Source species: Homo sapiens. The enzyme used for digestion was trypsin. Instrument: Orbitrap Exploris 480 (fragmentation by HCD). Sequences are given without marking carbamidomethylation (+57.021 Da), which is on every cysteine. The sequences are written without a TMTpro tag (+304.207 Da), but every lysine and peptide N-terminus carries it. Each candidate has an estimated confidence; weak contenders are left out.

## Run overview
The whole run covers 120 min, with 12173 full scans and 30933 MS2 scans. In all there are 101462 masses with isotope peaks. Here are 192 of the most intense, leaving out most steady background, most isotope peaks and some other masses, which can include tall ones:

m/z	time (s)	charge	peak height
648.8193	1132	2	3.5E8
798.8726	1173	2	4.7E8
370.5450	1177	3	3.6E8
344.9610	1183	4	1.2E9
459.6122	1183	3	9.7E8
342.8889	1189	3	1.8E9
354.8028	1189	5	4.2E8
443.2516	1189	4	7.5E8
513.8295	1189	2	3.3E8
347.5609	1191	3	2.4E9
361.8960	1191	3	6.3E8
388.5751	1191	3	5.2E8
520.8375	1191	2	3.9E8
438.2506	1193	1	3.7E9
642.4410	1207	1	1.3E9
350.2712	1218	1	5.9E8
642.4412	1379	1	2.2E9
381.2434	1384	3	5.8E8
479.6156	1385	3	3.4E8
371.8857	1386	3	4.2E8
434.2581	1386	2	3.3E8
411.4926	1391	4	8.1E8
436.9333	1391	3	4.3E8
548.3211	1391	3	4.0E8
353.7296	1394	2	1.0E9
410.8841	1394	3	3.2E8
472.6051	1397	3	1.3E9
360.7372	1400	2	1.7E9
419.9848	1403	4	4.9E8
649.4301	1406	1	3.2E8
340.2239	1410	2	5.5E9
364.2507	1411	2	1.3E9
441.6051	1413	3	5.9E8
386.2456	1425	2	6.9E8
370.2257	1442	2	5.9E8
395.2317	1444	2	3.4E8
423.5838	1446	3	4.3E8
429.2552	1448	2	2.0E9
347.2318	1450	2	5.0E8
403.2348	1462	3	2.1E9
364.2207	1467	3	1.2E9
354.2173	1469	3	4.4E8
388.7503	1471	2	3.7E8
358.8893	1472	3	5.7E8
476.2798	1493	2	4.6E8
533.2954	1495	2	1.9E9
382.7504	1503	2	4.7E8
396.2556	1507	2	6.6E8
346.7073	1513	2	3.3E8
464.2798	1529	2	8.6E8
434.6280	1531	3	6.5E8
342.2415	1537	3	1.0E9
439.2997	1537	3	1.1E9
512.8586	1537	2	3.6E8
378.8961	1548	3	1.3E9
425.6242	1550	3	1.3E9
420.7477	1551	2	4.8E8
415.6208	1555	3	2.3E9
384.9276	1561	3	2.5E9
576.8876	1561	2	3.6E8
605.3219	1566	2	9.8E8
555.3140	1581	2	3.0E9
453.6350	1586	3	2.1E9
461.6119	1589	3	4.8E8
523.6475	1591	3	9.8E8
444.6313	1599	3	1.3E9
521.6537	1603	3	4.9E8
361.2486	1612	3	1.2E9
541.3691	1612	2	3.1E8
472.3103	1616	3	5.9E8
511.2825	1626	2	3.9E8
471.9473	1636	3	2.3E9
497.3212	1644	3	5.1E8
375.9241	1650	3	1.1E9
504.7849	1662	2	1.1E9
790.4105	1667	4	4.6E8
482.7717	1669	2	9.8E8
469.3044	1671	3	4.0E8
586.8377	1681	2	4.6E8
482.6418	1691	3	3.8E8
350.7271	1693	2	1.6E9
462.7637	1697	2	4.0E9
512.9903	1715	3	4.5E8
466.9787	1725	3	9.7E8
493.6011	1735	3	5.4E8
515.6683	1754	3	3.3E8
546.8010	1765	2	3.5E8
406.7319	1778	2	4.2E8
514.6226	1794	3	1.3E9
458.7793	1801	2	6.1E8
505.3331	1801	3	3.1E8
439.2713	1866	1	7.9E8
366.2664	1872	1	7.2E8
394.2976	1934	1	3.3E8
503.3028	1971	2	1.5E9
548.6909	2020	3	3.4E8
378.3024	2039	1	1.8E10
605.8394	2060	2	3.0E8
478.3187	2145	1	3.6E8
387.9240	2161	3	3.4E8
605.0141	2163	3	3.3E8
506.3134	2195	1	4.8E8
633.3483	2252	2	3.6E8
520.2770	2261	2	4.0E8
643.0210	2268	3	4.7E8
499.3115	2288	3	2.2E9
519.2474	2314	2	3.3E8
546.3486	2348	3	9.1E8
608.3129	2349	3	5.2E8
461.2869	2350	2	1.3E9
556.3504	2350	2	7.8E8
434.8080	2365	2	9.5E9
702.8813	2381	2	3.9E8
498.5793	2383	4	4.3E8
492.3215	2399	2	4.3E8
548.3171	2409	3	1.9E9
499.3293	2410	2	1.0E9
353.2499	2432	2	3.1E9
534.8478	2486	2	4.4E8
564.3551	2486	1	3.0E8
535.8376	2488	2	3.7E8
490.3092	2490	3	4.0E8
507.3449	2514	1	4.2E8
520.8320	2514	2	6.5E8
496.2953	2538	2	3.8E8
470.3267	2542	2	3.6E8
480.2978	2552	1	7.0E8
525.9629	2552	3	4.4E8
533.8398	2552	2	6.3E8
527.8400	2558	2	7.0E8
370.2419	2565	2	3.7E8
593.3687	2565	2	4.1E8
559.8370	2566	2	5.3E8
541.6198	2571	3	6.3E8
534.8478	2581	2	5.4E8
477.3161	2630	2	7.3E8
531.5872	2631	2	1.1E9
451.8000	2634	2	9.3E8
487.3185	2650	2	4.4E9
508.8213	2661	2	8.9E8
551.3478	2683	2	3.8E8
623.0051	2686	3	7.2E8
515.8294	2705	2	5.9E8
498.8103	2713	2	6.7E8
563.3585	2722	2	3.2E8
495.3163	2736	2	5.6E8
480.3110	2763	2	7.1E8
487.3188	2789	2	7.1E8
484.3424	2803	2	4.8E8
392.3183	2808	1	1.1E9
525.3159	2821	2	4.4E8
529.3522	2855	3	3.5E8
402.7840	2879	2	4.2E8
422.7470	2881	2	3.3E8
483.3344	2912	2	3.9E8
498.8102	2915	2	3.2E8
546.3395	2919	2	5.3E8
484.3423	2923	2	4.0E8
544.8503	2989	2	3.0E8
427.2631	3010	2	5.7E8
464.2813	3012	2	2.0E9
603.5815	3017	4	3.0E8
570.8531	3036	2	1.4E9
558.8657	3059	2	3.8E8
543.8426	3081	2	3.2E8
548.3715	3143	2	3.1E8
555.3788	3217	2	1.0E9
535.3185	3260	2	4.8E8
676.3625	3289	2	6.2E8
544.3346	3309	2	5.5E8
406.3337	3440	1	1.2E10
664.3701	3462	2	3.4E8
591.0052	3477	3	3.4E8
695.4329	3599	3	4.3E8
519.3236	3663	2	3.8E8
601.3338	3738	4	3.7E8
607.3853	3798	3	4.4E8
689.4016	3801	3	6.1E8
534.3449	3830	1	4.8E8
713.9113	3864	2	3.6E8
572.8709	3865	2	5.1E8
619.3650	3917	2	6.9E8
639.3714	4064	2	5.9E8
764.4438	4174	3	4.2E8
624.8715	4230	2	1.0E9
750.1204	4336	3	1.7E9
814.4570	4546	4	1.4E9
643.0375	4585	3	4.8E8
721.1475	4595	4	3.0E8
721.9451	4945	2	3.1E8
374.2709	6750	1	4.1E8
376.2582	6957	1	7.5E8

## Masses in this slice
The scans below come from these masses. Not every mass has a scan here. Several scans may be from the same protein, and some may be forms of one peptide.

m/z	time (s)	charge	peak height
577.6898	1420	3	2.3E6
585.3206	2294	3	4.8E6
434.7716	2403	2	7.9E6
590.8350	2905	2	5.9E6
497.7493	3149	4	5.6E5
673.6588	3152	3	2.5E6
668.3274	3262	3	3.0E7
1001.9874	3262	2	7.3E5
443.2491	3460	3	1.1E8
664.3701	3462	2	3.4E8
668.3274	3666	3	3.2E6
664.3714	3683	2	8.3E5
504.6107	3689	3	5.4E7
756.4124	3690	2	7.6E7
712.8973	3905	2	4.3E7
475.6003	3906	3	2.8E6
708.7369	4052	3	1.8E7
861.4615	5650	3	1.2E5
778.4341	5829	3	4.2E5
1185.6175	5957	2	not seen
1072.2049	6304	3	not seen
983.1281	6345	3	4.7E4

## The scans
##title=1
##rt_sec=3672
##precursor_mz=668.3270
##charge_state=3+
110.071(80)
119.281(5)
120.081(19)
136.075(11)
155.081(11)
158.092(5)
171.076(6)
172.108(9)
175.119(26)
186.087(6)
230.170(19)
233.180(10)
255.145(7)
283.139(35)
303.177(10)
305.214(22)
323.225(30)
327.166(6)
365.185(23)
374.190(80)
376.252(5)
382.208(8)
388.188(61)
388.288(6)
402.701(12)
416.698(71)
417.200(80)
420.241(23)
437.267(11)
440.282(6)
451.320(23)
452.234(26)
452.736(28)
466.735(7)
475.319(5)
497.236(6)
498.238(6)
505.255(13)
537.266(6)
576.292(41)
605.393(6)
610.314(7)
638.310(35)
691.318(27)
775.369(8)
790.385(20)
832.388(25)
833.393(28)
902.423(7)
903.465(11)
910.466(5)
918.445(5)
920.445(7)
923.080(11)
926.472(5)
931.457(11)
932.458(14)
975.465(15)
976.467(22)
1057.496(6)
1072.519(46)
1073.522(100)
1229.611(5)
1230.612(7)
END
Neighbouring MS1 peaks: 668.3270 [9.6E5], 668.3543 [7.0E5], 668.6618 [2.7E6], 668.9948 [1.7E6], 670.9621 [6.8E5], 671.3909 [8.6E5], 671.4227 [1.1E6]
Peak labels: 110.071 = H immonium, 155.081 = int(PG), 158.092 = y1-NH3, 175.119 = y1, 186.087 = int(GQ), 283.139 = int(PGQ), 303.177 = y3, 305.214 = intact tag, 382.208 = int(VPGQ), 388.188 = b3²⁺, 416.698 = b4²⁺, 420.241 = b1, 497.236 = int(PGQVD), 505.255 = y5, 576.292 = y6, 610.314 = a2, 638.310 = b2, 691.318 = y7, 775.369 = b3, 790.385 = y8, 832.388 = b4, 903.465 = a5, 918.445 = y9, 931.457 = b5, 975.465 = y10, 1072.519 = y11
Putative peptide: DW[Dioxidation]HGVPGQVDAAMAGR
Confidence: 0.90
Source protein: Vitronectin (VTN, P04004)

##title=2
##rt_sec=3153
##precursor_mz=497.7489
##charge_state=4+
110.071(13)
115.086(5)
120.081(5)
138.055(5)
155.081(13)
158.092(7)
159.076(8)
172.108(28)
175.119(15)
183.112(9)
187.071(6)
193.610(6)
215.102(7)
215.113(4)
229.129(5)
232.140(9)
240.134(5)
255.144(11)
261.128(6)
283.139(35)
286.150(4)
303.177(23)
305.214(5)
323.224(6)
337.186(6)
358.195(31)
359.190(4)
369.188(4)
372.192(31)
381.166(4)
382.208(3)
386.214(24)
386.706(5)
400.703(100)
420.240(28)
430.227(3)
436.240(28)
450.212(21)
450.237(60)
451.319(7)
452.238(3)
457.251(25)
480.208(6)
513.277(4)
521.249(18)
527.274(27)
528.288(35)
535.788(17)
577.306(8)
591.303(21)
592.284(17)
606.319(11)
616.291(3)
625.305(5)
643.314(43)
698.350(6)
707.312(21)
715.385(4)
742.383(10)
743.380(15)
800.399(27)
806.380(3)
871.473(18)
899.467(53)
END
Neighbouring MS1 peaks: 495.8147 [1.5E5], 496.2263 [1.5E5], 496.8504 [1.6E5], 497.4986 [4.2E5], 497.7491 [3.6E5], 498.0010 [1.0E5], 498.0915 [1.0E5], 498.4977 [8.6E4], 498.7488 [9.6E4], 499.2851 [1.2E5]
Peak labels: 110.071 = H immonium, 155.081 = int(PG), 158.092 = y1-NH3, 159.076 = int(DA-CO), 175.119 = y1, 187.071 = int(DA), 215.102 = int(VD), 215.113 = y2-NH3, 229.129 = y5-CH4SO²⁺, 232.140 = y2, 261.128 = y5²⁺, 283.139 = int(PGQ), 286.150 = y3-NH3, 303.177 = y3, 305.214 = intact tag, 372.192 = b3²⁺, 381.166 = int(WHG), 382.208 = int(VPGQ), 386.214 = y4-CH4SO, 400.703 = b4²⁺, 420.240 = b1, 450.212 = y4, 450.237 = b5²⁺, 457.251 = y5-CH4SO, 521.249 = y5, 527.274 = b7²⁺, 528.288 = y6-CH4SO, 591.303 = b8²⁺, 592.284 = y6, 606.319 = b2, 643.314 = y7-CH4SO, 698.350 = b10²⁺, 707.312 = y7, 715.385 = a3, 742.383 = y8-CH4SO, 743.380 = b3, 800.399 = b4, 806.380 = y8, 871.473 = a5, 899.467 = b5
Putative peptide: DWHGVPGQVDAAM[Oxidation]AGR with an M+1 precursor
Confidence: 0.99
Source protein: Vitronectin (VTN, P04004)

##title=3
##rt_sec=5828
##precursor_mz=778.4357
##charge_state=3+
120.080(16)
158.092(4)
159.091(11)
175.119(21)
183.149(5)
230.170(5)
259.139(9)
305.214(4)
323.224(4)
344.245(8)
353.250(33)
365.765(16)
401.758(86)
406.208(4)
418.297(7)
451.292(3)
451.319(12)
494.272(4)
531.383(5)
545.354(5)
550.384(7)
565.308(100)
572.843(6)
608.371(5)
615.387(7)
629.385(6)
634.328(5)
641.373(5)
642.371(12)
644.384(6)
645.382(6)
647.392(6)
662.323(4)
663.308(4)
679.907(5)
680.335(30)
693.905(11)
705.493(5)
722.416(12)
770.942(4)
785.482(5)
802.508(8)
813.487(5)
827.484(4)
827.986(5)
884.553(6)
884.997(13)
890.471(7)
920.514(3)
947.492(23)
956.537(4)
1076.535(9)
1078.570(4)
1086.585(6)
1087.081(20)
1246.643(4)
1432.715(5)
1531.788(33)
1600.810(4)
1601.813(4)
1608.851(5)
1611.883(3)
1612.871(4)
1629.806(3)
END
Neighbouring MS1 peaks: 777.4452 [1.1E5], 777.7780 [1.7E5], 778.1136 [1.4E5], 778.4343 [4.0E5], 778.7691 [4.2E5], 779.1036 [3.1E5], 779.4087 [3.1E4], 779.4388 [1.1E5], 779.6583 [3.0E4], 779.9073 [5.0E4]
Peak labels: 120.080 = F immonium, 158.092 = y1-NH3, 159.091 = W immonium, 175.119 = y1, 259.139 = y2-NH3, 305.214 = intact tag, 344.245 = b3²⁺, 401.758 = b4²⁺, 406.208 = y3-NH3, 418.297 = b1, 451.292 = b5²⁺, 494.272 = y4, 531.383 = b2, 565.308 = y5, 572.843 = b7²⁺, 629.385 = b8²⁺, 662.323 = y6-H2O, 663.308 = y6-NH3, 680.335 = y6, 693.905 = b9²⁺, 722.416 = b10²⁺, 770.942 = b11²⁺, 785.482 = b4-NH3, 802.508 = b4, 827.484 = b12²⁺, 827.986 = b12²⁺ M+1, 884.553 = b5-NH3, 884.997 = b13²⁺, 890.471 = y8, 920.514 = b14²⁺, 947.492 = y9, 1076.535 = y10, 1246.643 = y12, 1432.715 = y13, 1531.788 = y14
Putative peptide: LIRDVWGIEGPIDAAFTR
Confidence: 0.99
Source protein: Vitronectin (VTN, P04004)

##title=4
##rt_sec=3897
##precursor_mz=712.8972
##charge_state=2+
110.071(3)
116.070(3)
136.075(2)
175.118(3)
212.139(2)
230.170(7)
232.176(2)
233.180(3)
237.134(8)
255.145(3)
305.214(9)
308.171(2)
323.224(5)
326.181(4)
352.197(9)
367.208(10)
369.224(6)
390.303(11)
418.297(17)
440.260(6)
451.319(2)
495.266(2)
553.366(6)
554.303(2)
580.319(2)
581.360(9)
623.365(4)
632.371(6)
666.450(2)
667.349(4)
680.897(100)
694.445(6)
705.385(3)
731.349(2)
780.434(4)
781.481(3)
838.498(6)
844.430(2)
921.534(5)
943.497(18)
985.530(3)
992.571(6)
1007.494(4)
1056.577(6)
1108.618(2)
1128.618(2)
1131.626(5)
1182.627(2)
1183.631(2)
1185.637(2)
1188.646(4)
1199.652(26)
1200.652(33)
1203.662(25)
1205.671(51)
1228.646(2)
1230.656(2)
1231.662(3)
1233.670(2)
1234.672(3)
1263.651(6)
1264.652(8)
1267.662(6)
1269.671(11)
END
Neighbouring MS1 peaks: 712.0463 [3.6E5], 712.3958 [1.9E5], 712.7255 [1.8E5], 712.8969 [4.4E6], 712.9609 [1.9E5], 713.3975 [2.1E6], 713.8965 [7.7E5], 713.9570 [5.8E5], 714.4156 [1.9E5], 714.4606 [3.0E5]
Peak labels: 116.070 = y1, 136.075 = Y immonium, 255.145 = y2-NH3, 305.214 = intact tag, 352.197 = y3-NH3, 369.224 = y3, 390.303 = a1, 418.297 = b1, 440.260 = y4, 553.366 = a2, 580.319 = y6-CH4SO, 581.360 = b2, 666.450 = a3, 667.349 = y7-CH4SO, 680.897 = parent-CH4SO²⁺, 694.445 = b3, 731.349 = y7, 780.434 = y8-CH4SO, 781.481 = b4, 838.498 = b5, 844.430 = y8, 921.534 = b6-CH4SO, 943.497 = y9-CH4SO, 985.530 = b6, 992.571 = b7-CH4SO, 1007.494 = y9, 1056.577 = b7
Putative peptide: IYISGM[Oxidation]APRP
Confidence: 0.99
Source protein: Vitronectin (VTN, P04004)

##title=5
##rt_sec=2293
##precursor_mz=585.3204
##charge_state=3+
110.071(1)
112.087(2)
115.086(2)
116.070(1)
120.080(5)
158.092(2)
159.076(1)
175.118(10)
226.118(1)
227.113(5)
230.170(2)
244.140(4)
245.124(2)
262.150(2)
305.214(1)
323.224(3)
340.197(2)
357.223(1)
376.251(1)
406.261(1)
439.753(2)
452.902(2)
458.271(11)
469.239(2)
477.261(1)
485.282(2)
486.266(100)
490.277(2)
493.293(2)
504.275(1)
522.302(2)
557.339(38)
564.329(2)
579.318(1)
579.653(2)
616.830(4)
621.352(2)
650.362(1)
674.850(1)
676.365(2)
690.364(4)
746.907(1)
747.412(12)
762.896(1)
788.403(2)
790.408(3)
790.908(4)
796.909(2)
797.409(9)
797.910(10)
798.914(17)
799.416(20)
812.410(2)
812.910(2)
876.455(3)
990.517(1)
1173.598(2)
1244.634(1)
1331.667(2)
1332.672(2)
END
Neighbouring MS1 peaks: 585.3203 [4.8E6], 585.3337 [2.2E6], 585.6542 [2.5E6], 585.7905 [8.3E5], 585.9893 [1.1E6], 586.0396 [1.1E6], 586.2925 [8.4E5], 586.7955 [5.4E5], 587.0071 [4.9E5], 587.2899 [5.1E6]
Peak labels: 112.087 = R-NH3 immonium, 120.080 = F immonium, 158.092 = y1-NH3, 175.118 = y1, 244.140 = y2-H2O, 245.124 = y2-NH3, 262.150 = y2, 305.214 = intact tag, 357.223 = y3-H2O, 406.261 = b1, 439.753 = b6²⁺, 493.293 = b2, 504.275 = b7²⁺, 522.302 = y4, 564.329 = b3, 579.318 = parent-H2O³⁺, 579.653 = parent-H2O³⁺ M+1, 616.830 = b9²⁺, 621.352 = b4, 650.362 = y5, 674.850 = y12²⁺, 690.364 = b10²⁺, 746.907 = b11²⁺, 747.412 = y6, 876.455 = y7, 990.517 = b7-NH3, 1173.598 = y10-NH3, 1244.634 = y11-NH3, 1331.667 = y12-NH3, 1332.672 = y12-NH3 M+1
Putative peptide: TSAGTRQ[Deamidated]PQFISR
Confidence: 0.99
Source protein: Vitronectin (VTN, P04004)

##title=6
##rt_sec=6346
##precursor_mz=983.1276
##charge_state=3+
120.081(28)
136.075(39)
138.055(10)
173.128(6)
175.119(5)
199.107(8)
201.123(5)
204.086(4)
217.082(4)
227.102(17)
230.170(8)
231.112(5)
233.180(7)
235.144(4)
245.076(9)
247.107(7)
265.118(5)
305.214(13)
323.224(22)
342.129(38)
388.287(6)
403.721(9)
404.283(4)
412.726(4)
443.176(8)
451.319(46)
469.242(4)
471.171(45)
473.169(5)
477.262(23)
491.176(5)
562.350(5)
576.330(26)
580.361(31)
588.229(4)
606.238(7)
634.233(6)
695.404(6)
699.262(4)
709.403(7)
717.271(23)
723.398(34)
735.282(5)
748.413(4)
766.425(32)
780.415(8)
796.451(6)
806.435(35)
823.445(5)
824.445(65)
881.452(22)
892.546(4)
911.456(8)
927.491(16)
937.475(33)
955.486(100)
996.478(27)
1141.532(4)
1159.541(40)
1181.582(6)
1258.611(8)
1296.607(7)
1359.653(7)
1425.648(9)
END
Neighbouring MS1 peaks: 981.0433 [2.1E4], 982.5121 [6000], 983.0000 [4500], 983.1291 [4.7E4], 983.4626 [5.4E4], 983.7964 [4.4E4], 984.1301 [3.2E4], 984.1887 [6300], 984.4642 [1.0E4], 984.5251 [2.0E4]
Peak labels: 120.081 = F immonium, 136.075 = Y immonium, 173.128 = int(TV-CO), 199.107 = int(PE-CO), 201.123 = int(TV), 217.082 = int(ED-CO), 227.102 = int(PE), 245.076 = int(ED), 247.107 = int(YT-H2O), 265.118 = int(YT), 305.214 = intact tag, 342.129 = int(PED), 451.319 = y1, 471.171 = int(PEDE), 473.169 = int(MPED), 477.262 = b2, 562.350 = y2-H2O, 576.330 = b3, 580.361 = y2, 634.233 = int(PEDEY), 695.404 = a4, 709.403 = y3, 723.398 = b4, 735.282 = int(PEDEYT), 748.413 = y4-H2O, 766.425 = y4, 796.451 = a5, 806.435 = b5-H2O, 824.445 = b5, 881.452 = y5, 927.491 = a6, 937.475 = b6-H2O, 955.486 = b6, 996.478 = y6, 1141.532 = y7-H2O, 1159.541 = y7, 1181.582 = b8, 1258.611 = y8, 1296.607 = b9, 1359.653 = y9, 1425.648 = b10
Putative peptide: GDVFTMPEDEYTVYDDGEEK
Confidence: 0.99
Source protein: Vitronectin (VTN, P04004)

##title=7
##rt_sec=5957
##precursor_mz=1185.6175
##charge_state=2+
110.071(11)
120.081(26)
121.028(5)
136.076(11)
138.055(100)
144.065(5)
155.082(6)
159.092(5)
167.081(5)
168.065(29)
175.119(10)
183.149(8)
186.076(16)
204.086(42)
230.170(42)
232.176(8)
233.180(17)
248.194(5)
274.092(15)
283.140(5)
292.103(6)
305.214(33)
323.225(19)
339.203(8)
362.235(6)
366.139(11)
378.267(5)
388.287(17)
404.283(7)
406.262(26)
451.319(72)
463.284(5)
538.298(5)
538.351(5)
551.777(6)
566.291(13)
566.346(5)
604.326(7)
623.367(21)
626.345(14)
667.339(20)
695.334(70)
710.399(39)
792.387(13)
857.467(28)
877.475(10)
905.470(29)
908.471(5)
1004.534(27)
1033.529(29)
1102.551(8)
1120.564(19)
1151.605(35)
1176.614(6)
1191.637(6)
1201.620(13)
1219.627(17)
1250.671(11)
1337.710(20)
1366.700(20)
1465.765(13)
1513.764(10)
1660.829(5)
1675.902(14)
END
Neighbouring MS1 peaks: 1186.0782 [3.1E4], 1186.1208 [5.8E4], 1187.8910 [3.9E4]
Peak labels: 120.081 = F immonium, 305.214 = intact tag, 339.203 = int(PIQ), 378.267 = a1, 406.262 = b1, 451.319 = y1, 538.298 = a2, 566.291 = b2, 566.346 = y2, 623.367 = y3, 667.339 = a3, 695.334 = b3, 710.399 = y4, 792.387 = b4, 857.467 = y5, 877.475 = a5, 905.470 = b5, 1004.534 = y6, 1033.529 = b6, 1102.551 = b7-H2O, 1120.564 = b7, 1151.605 = y7, 1176.614 = parent-H2O²⁺, 1191.637 = a8, 1201.620 = b8-H2O, 1219.627 = b8, 1250.671 = y8, 1337.710 = y9, 1366.700 = b9, 1465.765 = y10, 1513.764 = b10, 1660.829 = b11, 1675.902 = y12
Putative peptide: TCEPIQSVFFFSGDK
Confidence: 0.99
Source protein: Vitronectin (VTN, P04004)

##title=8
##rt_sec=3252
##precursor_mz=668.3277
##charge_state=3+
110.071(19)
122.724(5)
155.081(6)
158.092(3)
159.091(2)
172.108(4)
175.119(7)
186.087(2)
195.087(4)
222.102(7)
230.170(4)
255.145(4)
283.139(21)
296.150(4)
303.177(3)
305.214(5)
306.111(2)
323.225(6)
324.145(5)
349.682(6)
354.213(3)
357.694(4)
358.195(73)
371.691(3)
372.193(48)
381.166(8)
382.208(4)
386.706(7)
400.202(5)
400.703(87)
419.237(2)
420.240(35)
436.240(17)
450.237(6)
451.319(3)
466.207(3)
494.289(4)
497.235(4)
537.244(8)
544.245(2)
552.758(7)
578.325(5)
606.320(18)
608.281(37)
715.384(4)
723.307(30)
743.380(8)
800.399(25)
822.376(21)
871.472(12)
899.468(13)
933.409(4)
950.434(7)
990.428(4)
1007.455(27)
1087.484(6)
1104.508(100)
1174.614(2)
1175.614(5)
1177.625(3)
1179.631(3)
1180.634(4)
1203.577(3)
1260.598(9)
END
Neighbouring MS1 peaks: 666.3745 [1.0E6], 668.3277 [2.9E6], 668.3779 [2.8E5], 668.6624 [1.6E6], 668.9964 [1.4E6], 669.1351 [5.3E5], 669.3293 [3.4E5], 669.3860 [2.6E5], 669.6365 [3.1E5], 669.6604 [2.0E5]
The same precursor as scan 1, but 7 min earlier. A modification may sit on another residue here, which would move the fragments between the two sites. Recurring here: scan 1's b1, y1 and y3.
Peak labels: 110.071 = H immonium, 155.081 = int(PG), 158.092 = y1-NH3, 159.091 = W immonium, 175.119 = y1, 186.087 = int(GQ), 195.087 = int(HG), 283.139 = int(PGQ), 296.150 = int(WH-CO), 303.177 = y3, 305.214 = intact tag, 306.111 = int(AAM[Dioxidation]), 324.145 = int(WH), 372.193 = b3²⁺, 381.166 = int(WHG), 382.208 = int(VPGQ), 400.703 = b4²⁺, 420.240 = b1, 450.237 = b5²⁺, 466.207 = y4, 497.235 = int(PGQVD), 537.244 = y5, 544.245 = y11-NH3²⁺, 552.758 = y11²⁺, 578.325 = a2, 606.320 = b2, 608.281 = y6, 715.384 = a3, 723.307 = y7, 743.380 = b3, 800.399 = b4, 822.376 = y8, 871.472 = a5, 899.468 = b5, 933.409 = y9-NH3, 950.434 = y9, 990.428 = y10-NH3, 1007.455 = y10, 1087.484 = y11-NH3, 1104.508 = y11, 1203.577 = y12, 1260.598 = y13
Putative peptide: DWHGVPGQVDAAM[Dioxidation]AGR
Confidence: 0.90
Source protein: Vitronectin (VTN, P04004)

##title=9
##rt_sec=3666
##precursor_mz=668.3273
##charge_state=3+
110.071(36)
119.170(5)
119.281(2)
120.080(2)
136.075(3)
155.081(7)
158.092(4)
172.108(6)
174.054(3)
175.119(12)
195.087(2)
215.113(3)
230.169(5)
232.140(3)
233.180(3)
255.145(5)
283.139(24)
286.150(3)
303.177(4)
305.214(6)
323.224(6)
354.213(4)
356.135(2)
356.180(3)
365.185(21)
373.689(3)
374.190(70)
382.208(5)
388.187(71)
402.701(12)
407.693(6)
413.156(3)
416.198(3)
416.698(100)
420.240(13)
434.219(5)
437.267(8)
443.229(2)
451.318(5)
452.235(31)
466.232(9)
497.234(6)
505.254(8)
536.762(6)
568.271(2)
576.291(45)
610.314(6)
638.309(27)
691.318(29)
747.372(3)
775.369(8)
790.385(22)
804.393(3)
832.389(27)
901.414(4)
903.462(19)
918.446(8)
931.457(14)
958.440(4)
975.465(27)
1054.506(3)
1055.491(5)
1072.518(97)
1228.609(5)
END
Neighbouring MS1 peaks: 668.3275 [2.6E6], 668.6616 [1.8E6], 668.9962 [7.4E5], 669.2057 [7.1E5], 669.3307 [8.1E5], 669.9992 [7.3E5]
Same precursor as scan 1 and at about the same time. Recurring here: scan 1's y3, y5, y6, y7, y8, y9, y10 and y11.
Peak labels: 110.071 = H immonium, 155.081 = int(PG), 158.092 = y1-NH3, 175.119 = y1, 195.087 = int(HG), 215.113 = y2-NH3, 232.140 = y2, 283.139 = int(PGQ), 286.150 = y3-NH3, 303.177 = y3, 305.214 = intact tag, 356.135 = int(W[Dioxidation]H), 382.208 = int(VPGQ), 388.187 = b3²⁺, 407.693 = b4-H2O²⁺, 413.156 = int(W[Dioxidation]HG), 416.698 = b4²⁺, 420.240 = b1, 434.219 = y4, 466.232 = b5²⁺, 497.234 = int(PGQVD), 505.254 = y5, 536.762 = y11²⁺, 568.271 = int(PGQVDA), 576.291 = y6, 610.314 = a2, 638.309 = b2, 691.318 = y7, 747.372 = a3, 775.369 = b3, 790.385 = y8, 804.393 = a4, 832.389 = b4, 901.414 = y9-NH3, 903.462 = a5, 918.446 = y9, 931.457 = b5, 958.440 = y10-NH3, 975.465 = y10, 1054.506 = y11-H2O, 1055.491 = y11-NH3, 1072.518 = y11, 1228.609 = y13
Putative peptide: DW[Dioxidation]HGVPGQVDAAMAGR
Confidence: 0.90
Source protein: Vitronectin (VTN, P04004)

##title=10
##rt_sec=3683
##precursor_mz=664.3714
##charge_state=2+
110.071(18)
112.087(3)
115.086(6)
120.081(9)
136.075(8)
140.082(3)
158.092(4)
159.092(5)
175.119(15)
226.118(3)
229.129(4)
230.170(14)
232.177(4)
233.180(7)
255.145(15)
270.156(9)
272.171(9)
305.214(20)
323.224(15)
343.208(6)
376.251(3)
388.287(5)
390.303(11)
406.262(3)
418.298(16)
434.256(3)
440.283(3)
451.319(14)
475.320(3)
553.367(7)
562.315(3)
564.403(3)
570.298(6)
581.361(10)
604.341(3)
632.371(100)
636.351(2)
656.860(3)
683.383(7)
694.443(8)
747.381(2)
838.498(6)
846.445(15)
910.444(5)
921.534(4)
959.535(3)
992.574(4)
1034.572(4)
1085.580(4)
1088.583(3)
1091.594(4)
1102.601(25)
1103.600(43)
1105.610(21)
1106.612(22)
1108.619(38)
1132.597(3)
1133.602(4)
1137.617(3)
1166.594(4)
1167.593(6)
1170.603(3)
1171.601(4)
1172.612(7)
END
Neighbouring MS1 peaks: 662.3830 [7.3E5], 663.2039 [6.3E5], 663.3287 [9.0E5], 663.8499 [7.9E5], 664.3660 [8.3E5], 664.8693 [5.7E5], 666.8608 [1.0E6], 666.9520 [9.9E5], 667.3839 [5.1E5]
Against scan 4, this peptide measures about 97.05 Da lighter. Recurring here: that scan's b1, b2, b3 and b5. Shifted by that mass: that scan's y3 to 272.171 (y2 here), y4 to 343.208 (y3 here), y8 to 747.381 (y7 here), y9 to 910.444 (y8 here).
Peak labels: 112.087 = R-NH3 immonium, 136.075 = Y immonium, 158.092 = y1-NH3, 175.119 = y1, 255.145 = y2-NH3, 272.171 = y2, 305.214 = intact tag, 343.208 = y3, 390.303 = a1, 418.298 = b1, 553.367 = a2, 570.298 = y6-CH4SO, 581.361 = b2, 632.371 = parent-CH4SO²⁺, 683.383 = y7-CH4SO, 694.443 = b3, 747.381 = y7, 838.498 = b5, 846.445 = y8-CH4SO, 910.444 = y8, 921.534 = b6-CH4SO, 992.574 = b7-CH4SO
Putative peptide: IYISGM[Oxidation]APR
Confidence: 0.99
Source protein: Vitronectin (VTN, P04004)

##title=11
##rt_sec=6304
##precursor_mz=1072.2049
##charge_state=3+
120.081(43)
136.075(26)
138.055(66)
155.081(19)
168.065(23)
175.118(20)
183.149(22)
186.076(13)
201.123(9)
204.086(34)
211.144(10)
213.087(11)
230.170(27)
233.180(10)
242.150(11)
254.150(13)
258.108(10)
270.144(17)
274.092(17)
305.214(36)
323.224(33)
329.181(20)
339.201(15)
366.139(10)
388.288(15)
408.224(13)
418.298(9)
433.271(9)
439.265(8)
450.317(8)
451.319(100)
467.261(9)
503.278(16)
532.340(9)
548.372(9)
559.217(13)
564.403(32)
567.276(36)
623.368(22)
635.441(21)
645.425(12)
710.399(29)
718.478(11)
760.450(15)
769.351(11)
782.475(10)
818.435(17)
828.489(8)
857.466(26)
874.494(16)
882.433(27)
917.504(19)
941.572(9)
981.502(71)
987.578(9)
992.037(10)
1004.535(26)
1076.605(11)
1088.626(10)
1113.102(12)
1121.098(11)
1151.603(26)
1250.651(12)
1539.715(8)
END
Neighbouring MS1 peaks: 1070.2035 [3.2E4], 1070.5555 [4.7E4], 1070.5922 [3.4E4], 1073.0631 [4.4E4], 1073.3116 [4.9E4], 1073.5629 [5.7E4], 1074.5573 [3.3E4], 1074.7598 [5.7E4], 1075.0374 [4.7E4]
Against scan 7, this peptide measures about 844.37 Da heavier. Recurring here: that scan's y1, y3, y4, y5, y6 and y7. Moved by the same mass: that scan's b3 to 1539.715 (b10 here).
Peak labels: 120.081 = F immonium, 270.144 = int(PAT), 305.214 = intact tag, 329.181 = int(IQS), 339.201 = int(PIQ), 451.319 = y1, 503.278 = b2-CH4SO, 559.217 = int(PATCE), 567.276 = b2, 623.368 = y3, 710.399 = y4, 769.351 = b3, 818.435 = b4-CH4SO, 857.466 = y5, 882.433 = b4, 917.504 = b5-CH4SO, 981.502 = b5, 1004.535 = y6, 1151.603 = y7, 1539.715 = b10
Putative peptide: M[Oxidation]DW[Oxidation]LVPATCEPIQSVFFFSGDK
Confidence: 0.90
Source protein: Vitronectin (VTN, P04004)

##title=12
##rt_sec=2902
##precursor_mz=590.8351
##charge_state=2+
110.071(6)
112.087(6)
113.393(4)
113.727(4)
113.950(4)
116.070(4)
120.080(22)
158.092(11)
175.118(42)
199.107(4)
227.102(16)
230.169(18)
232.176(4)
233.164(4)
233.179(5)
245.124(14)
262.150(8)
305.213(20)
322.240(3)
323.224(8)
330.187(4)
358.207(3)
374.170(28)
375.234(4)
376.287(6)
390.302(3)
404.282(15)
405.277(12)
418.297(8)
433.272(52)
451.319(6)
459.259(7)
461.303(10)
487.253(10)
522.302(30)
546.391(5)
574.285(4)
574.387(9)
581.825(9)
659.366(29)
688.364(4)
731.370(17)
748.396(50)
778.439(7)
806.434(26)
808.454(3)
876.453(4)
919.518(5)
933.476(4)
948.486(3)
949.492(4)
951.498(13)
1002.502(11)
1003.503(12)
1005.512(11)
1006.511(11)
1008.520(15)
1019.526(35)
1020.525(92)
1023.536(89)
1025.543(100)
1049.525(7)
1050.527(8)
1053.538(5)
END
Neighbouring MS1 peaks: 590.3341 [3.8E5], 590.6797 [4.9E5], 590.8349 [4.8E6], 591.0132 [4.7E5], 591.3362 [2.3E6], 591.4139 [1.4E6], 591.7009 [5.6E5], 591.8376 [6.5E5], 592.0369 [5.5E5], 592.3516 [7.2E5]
Relative to scan 5, this peptide measures about 573.28 Da lighter. The peaks in common include that scan's y1, y2 and y4.
Peak labels: 112.087 = R-NH3 immonium, 120.080 = F immonium, 158.092 = y1-NH3, 175.118 = y1, 245.124 = y2-NH3, 262.150 = y2, 305.213 = intact tag, 358.207 = y3-NH3, 374.170 = int(PQ[Deamidated]F), 375.234 = y3, 405.277 = a1, 433.272 = b1, 487.253 = int(PQ[Deamidated]FI), 522.302 = y4, 574.285 = int(PQ[Deamidated]FIS), 581.825 = parent-H2O²⁺, 659.366 = b3, 731.370 = y6-NH3, 748.396 = y6, 778.439 = a4, 806.434 = b4, 919.518 = b5
Putative peptide: QPQ[Deamidated]FISR
Confidence: 0.95
Source protein: Vitronectin (VTN, P04004) (or a close relative)

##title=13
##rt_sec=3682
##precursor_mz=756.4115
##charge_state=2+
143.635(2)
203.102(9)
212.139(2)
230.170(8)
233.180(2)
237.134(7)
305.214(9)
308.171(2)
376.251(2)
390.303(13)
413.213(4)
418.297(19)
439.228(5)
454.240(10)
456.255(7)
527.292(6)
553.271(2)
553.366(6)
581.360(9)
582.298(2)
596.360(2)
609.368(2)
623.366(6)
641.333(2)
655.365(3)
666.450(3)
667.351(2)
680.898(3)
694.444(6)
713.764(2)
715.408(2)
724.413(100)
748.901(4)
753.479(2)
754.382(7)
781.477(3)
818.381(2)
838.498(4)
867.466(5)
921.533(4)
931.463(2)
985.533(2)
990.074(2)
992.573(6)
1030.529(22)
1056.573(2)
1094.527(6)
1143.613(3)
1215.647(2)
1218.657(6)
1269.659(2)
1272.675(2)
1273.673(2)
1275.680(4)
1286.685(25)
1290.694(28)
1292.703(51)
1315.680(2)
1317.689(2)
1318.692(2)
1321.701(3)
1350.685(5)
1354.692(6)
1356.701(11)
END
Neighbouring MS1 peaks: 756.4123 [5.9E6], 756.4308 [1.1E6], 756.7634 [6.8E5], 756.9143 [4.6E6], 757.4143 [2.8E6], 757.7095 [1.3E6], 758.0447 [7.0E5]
Against scan 4, this peptide measures about 87.03 Da heavier. Shared peaks include that scan's b1, b2, b3, b4, b5, b6 and b7. Moved by the same mass: scan 4's y1 to 203.102 (y2 here), y3 to 456.255 (y4 here), y4 to 527.292 (y5 here), y7 to 818.381 (y8 here), y8 to 931.463 (y9 here).
Peak labels: 203.102 = y2, 305.214 = intact tag, 390.303 = a1, 418.297 = b1, 439.228 = y4-NH3, 456.255 = y4, 527.292 = y5, 553.366 = a2, 581.360 = b2, 655.365 = b9²⁺, 666.450 = a3, 667.351 = y7-CH4SO, 694.444 = b3, 724.413 = parent-CH4SO²⁺, 753.479 = a4, 754.382 = y8-CH4SO, 781.477 = b4, 818.381 = y8, 838.498 = b5, 867.466 = y9-CH4SO, 921.533 = b6-CH4SO, 931.463 = y9, 985.533 = b6, 992.573 = b7-CH4SO, 1030.529 = y10-CH4SO, 1056.573 = b7, 1094.527 = y10, 1292.703 = b9-NH3
Putative peptide: IYISGM[Oxidation]APRPS
Confidence: 0.99
Source protein: Vitronectin (VTN, P04004)

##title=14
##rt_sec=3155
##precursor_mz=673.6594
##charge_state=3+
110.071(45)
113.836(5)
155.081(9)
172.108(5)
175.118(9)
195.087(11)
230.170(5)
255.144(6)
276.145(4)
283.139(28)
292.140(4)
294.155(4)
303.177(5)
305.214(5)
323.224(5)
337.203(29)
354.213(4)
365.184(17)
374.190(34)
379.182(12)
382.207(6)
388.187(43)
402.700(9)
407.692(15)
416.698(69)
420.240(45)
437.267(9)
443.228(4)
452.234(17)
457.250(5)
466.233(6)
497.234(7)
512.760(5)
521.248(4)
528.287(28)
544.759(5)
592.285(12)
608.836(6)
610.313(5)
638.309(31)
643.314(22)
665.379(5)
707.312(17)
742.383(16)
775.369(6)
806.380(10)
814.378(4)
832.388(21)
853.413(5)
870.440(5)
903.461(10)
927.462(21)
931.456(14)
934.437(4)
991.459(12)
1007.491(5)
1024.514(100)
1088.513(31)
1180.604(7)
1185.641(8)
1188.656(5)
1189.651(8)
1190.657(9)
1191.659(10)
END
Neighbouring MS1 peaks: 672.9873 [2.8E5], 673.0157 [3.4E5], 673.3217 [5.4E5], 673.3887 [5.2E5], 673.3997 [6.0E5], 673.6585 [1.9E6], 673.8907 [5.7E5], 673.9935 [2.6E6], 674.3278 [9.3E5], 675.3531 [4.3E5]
Compared with scan 8, the neutral mass is about 16.00 Da heavier. Recurring here: scan 8's b1, y1 and y3.
Peak labels: 110.071 = H immonium, 155.081 = int(PG), 175.118 = y1, 195.087 = int(HG), 283.139 = int(PGQ), 294.155 = int(HGV), 303.177 = y3, 305.214 = intact tag, 379.182 = b3-H2O²⁺, 382.207 = int(VPGQ), 388.187 = b3²⁺, 407.692 = b4-H2O²⁺, 416.698 = b4²⁺, 420.240 = b1, 457.250 = y5-CH4SO, 466.233 = b5²⁺, 497.234 = int(PGQVD), 512.760 = y11-CH4SO²⁺, 521.248 = y5, 528.287 = y6-CH4SO, 544.759 = y11²⁺, 592.285 = y6, 610.313 = a2, 638.309 = b2, 643.314 = y7-CH4SO, 707.312 = y7, 742.383 = y8-CH4SO, 775.369 = b3, 806.380 = y8, 814.378 = b4-H2O, 832.388 = b4, 870.440 = y9-CH4SO, 903.461 = a5, 927.462 = y10-CH4SO, 931.456 = b5, 934.437 = y9, 991.459 = y10, 1024.514 = y11-CH4SO, 1088.513 = y11, 1180.604 = y13-CH4SO
Putative peptide: DW[Dioxidation]HGVPGQVDAAM[Oxidation]AGR
Confidence: 0.90
Source protein: Vitronectin (VTN, P04004)

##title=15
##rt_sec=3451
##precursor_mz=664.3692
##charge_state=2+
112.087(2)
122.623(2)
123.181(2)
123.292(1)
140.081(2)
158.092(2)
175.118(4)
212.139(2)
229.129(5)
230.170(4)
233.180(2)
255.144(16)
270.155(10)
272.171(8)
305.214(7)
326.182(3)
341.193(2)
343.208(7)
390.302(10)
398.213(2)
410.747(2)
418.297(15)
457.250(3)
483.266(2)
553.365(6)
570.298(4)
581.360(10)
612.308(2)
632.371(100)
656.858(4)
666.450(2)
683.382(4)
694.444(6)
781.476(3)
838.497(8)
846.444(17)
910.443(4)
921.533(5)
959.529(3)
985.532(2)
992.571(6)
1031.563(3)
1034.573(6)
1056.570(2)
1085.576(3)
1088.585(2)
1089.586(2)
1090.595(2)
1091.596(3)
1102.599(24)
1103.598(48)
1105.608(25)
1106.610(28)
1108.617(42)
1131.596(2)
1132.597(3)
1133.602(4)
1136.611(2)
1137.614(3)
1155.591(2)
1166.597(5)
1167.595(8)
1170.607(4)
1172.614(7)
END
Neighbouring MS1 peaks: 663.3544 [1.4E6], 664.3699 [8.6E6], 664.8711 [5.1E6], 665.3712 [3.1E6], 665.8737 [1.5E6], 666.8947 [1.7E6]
The same precursor as scan 10, but 4 min earlier. The peaks in common include scan 10's b1, b2, b3, b5, y1, y2, y3 and y8.
Peak labels: 112.087 = R-NH3 immonium, 158.092 = y1-NH3, 175.118 = y1, 255.144 = y2-NH3, 272.171 = y2, 305.214 = intact tag, 326.182 = y3-NH3, 343.208 = y3, 390.302 = a1, 418.297 = b1, 483.266 = y5-CH4SO, 553.365 = a2, 570.298 = y6-CH4SO, 581.360 = b2, 632.371 = parent-CH4SO²⁺, 666.450 = a3, 683.382 = y7-CH4SO, 694.444 = b3, 781.476 = b4, 838.497 = b5, 846.444 = y8-CH4SO, 910.443 = y8, 921.533 = b6-CH4SO, 985.532 = b6, 992.571 = b7-CH4SO, 1056.570 = b7
Putative peptide: IYISGM[Oxidation]APR
Confidence: 0.99
Source protein: Vitronectin (VTN, P04004)

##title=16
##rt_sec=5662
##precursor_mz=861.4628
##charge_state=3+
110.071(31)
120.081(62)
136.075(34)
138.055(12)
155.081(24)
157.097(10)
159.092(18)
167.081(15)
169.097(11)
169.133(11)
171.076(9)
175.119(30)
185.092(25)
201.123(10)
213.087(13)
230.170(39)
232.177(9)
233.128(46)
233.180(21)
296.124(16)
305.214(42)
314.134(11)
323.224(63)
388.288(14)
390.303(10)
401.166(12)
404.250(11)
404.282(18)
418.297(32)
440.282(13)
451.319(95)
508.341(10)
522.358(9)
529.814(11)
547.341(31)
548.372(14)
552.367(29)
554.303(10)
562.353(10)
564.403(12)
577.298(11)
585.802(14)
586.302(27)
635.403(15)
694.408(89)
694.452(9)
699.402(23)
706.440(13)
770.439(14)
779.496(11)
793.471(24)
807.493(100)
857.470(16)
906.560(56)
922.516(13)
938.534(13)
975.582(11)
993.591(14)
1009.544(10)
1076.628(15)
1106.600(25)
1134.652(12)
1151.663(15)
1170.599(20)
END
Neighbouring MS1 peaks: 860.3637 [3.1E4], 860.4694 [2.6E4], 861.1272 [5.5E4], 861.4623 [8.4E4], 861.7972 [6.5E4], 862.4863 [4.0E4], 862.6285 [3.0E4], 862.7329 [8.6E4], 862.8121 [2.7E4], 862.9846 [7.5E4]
Peak labels: 120.081 = F immonium, 136.075 = Y immonium, 155.081 = int(GP), 157.097 = int(PS-CO), 167.081 = int(PS-H2O), 185.092 = int(PS), 296.124 = int(PSE-H2O), 305.214 = intact tag, 314.134 = int(PSE), 390.303 = a1, 401.166 = int(PSES), 418.297 = b1, 451.319 = y1, 547.341 = b2, 552.367 = y2, 585.802 = y8²⁺, 586.302 = y8²⁺ M+1, 635.403 = y3-CH4SO, 694.408 = b3, 699.402 = y3, 706.440 = y4-CH4SO, 770.439 = y4, 779.496 = a4, 793.471 = y5-CH4SO, 807.493 = b4, 857.470 = y5, 906.560 = b5, 922.516 = y6-CH4SO, 975.582 = b6-H2O, 993.591 = b6, 1009.544 = y7-CH4SO, 1076.628 = b7-H2O, 1106.600 = y8-CH4SO, 1151.663 = b8, 1170.599 = y8
Putative peptide: LEFIVSTGPYPSESAM[Oxidation]TK with an M+1 precursor
Confidence: 0.99
Source protein: Protein-glutamine gamma-glutamyltransferase E (TGM3, Q08188)

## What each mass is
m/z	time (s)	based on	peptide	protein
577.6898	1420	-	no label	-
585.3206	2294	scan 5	TSAGTRQ[Deamidated]PQFISR	VTN
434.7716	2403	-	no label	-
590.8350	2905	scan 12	QPQ[Deamidated]FISR	VTN (or a close relative)
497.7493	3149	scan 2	DWHGVPGQVDAAM[Oxidation]AGR with an M+1 precursor	VTN
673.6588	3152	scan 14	DW[Dioxidation]HGVPGQVDAAM[Oxidation]AGR	VTN
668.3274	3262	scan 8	DWHGVPGQVDAAM[Dioxidation]AGR	VTN
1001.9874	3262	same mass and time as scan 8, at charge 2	DWHGVPGQVDAAM[Dioxidation]AGR	VTN
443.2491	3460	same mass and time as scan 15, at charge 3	IYISGM[Oxidation]APR	VTN
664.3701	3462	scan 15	IYISGM[Oxidation]APR	VTN
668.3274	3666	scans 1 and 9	DW[Dioxidation]HGVPGQVDAAMAGR	VTN
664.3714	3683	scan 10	IYISGM[Oxidation]APR	VTN
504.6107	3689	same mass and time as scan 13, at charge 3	IYISGM[Oxidation]APRPS	VTN
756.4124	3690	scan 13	IYISGM[Oxidation]APRPS	VTN
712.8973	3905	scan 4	IYISGM[Oxidation]APRP	VTN
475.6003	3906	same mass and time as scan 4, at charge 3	IYISGM[Oxidation]APRP	VTN
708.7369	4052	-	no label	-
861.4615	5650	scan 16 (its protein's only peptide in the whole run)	LEFIVSTGPYPSESAM[Oxidation]TK with an M+1 precursor	TGM3 (rests on one peptide)
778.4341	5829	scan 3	LIRDVWGIEGPIDAAFTR	VTN
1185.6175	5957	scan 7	TCEPIQSVFFFSGDK	VTN
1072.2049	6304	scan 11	M[Oxidation]DW[Oxidation]LVPATCEPIQSVFFFSGDK	VTN
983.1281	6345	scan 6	GDVFTMPEDEYTVYDDGEEK	VTN

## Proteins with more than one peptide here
- Scans 1, 2, 3, 4, 5, 6, 7, 8, 9, 10, 11, 12, 13, 14 and 15: 10 peptides of Vitronectin (VTN, P04004). These scans cover residues 65-84, 195-212, 325-364 and 422-443 of its 478 residues. 1 of the peptides could also come from a close relative.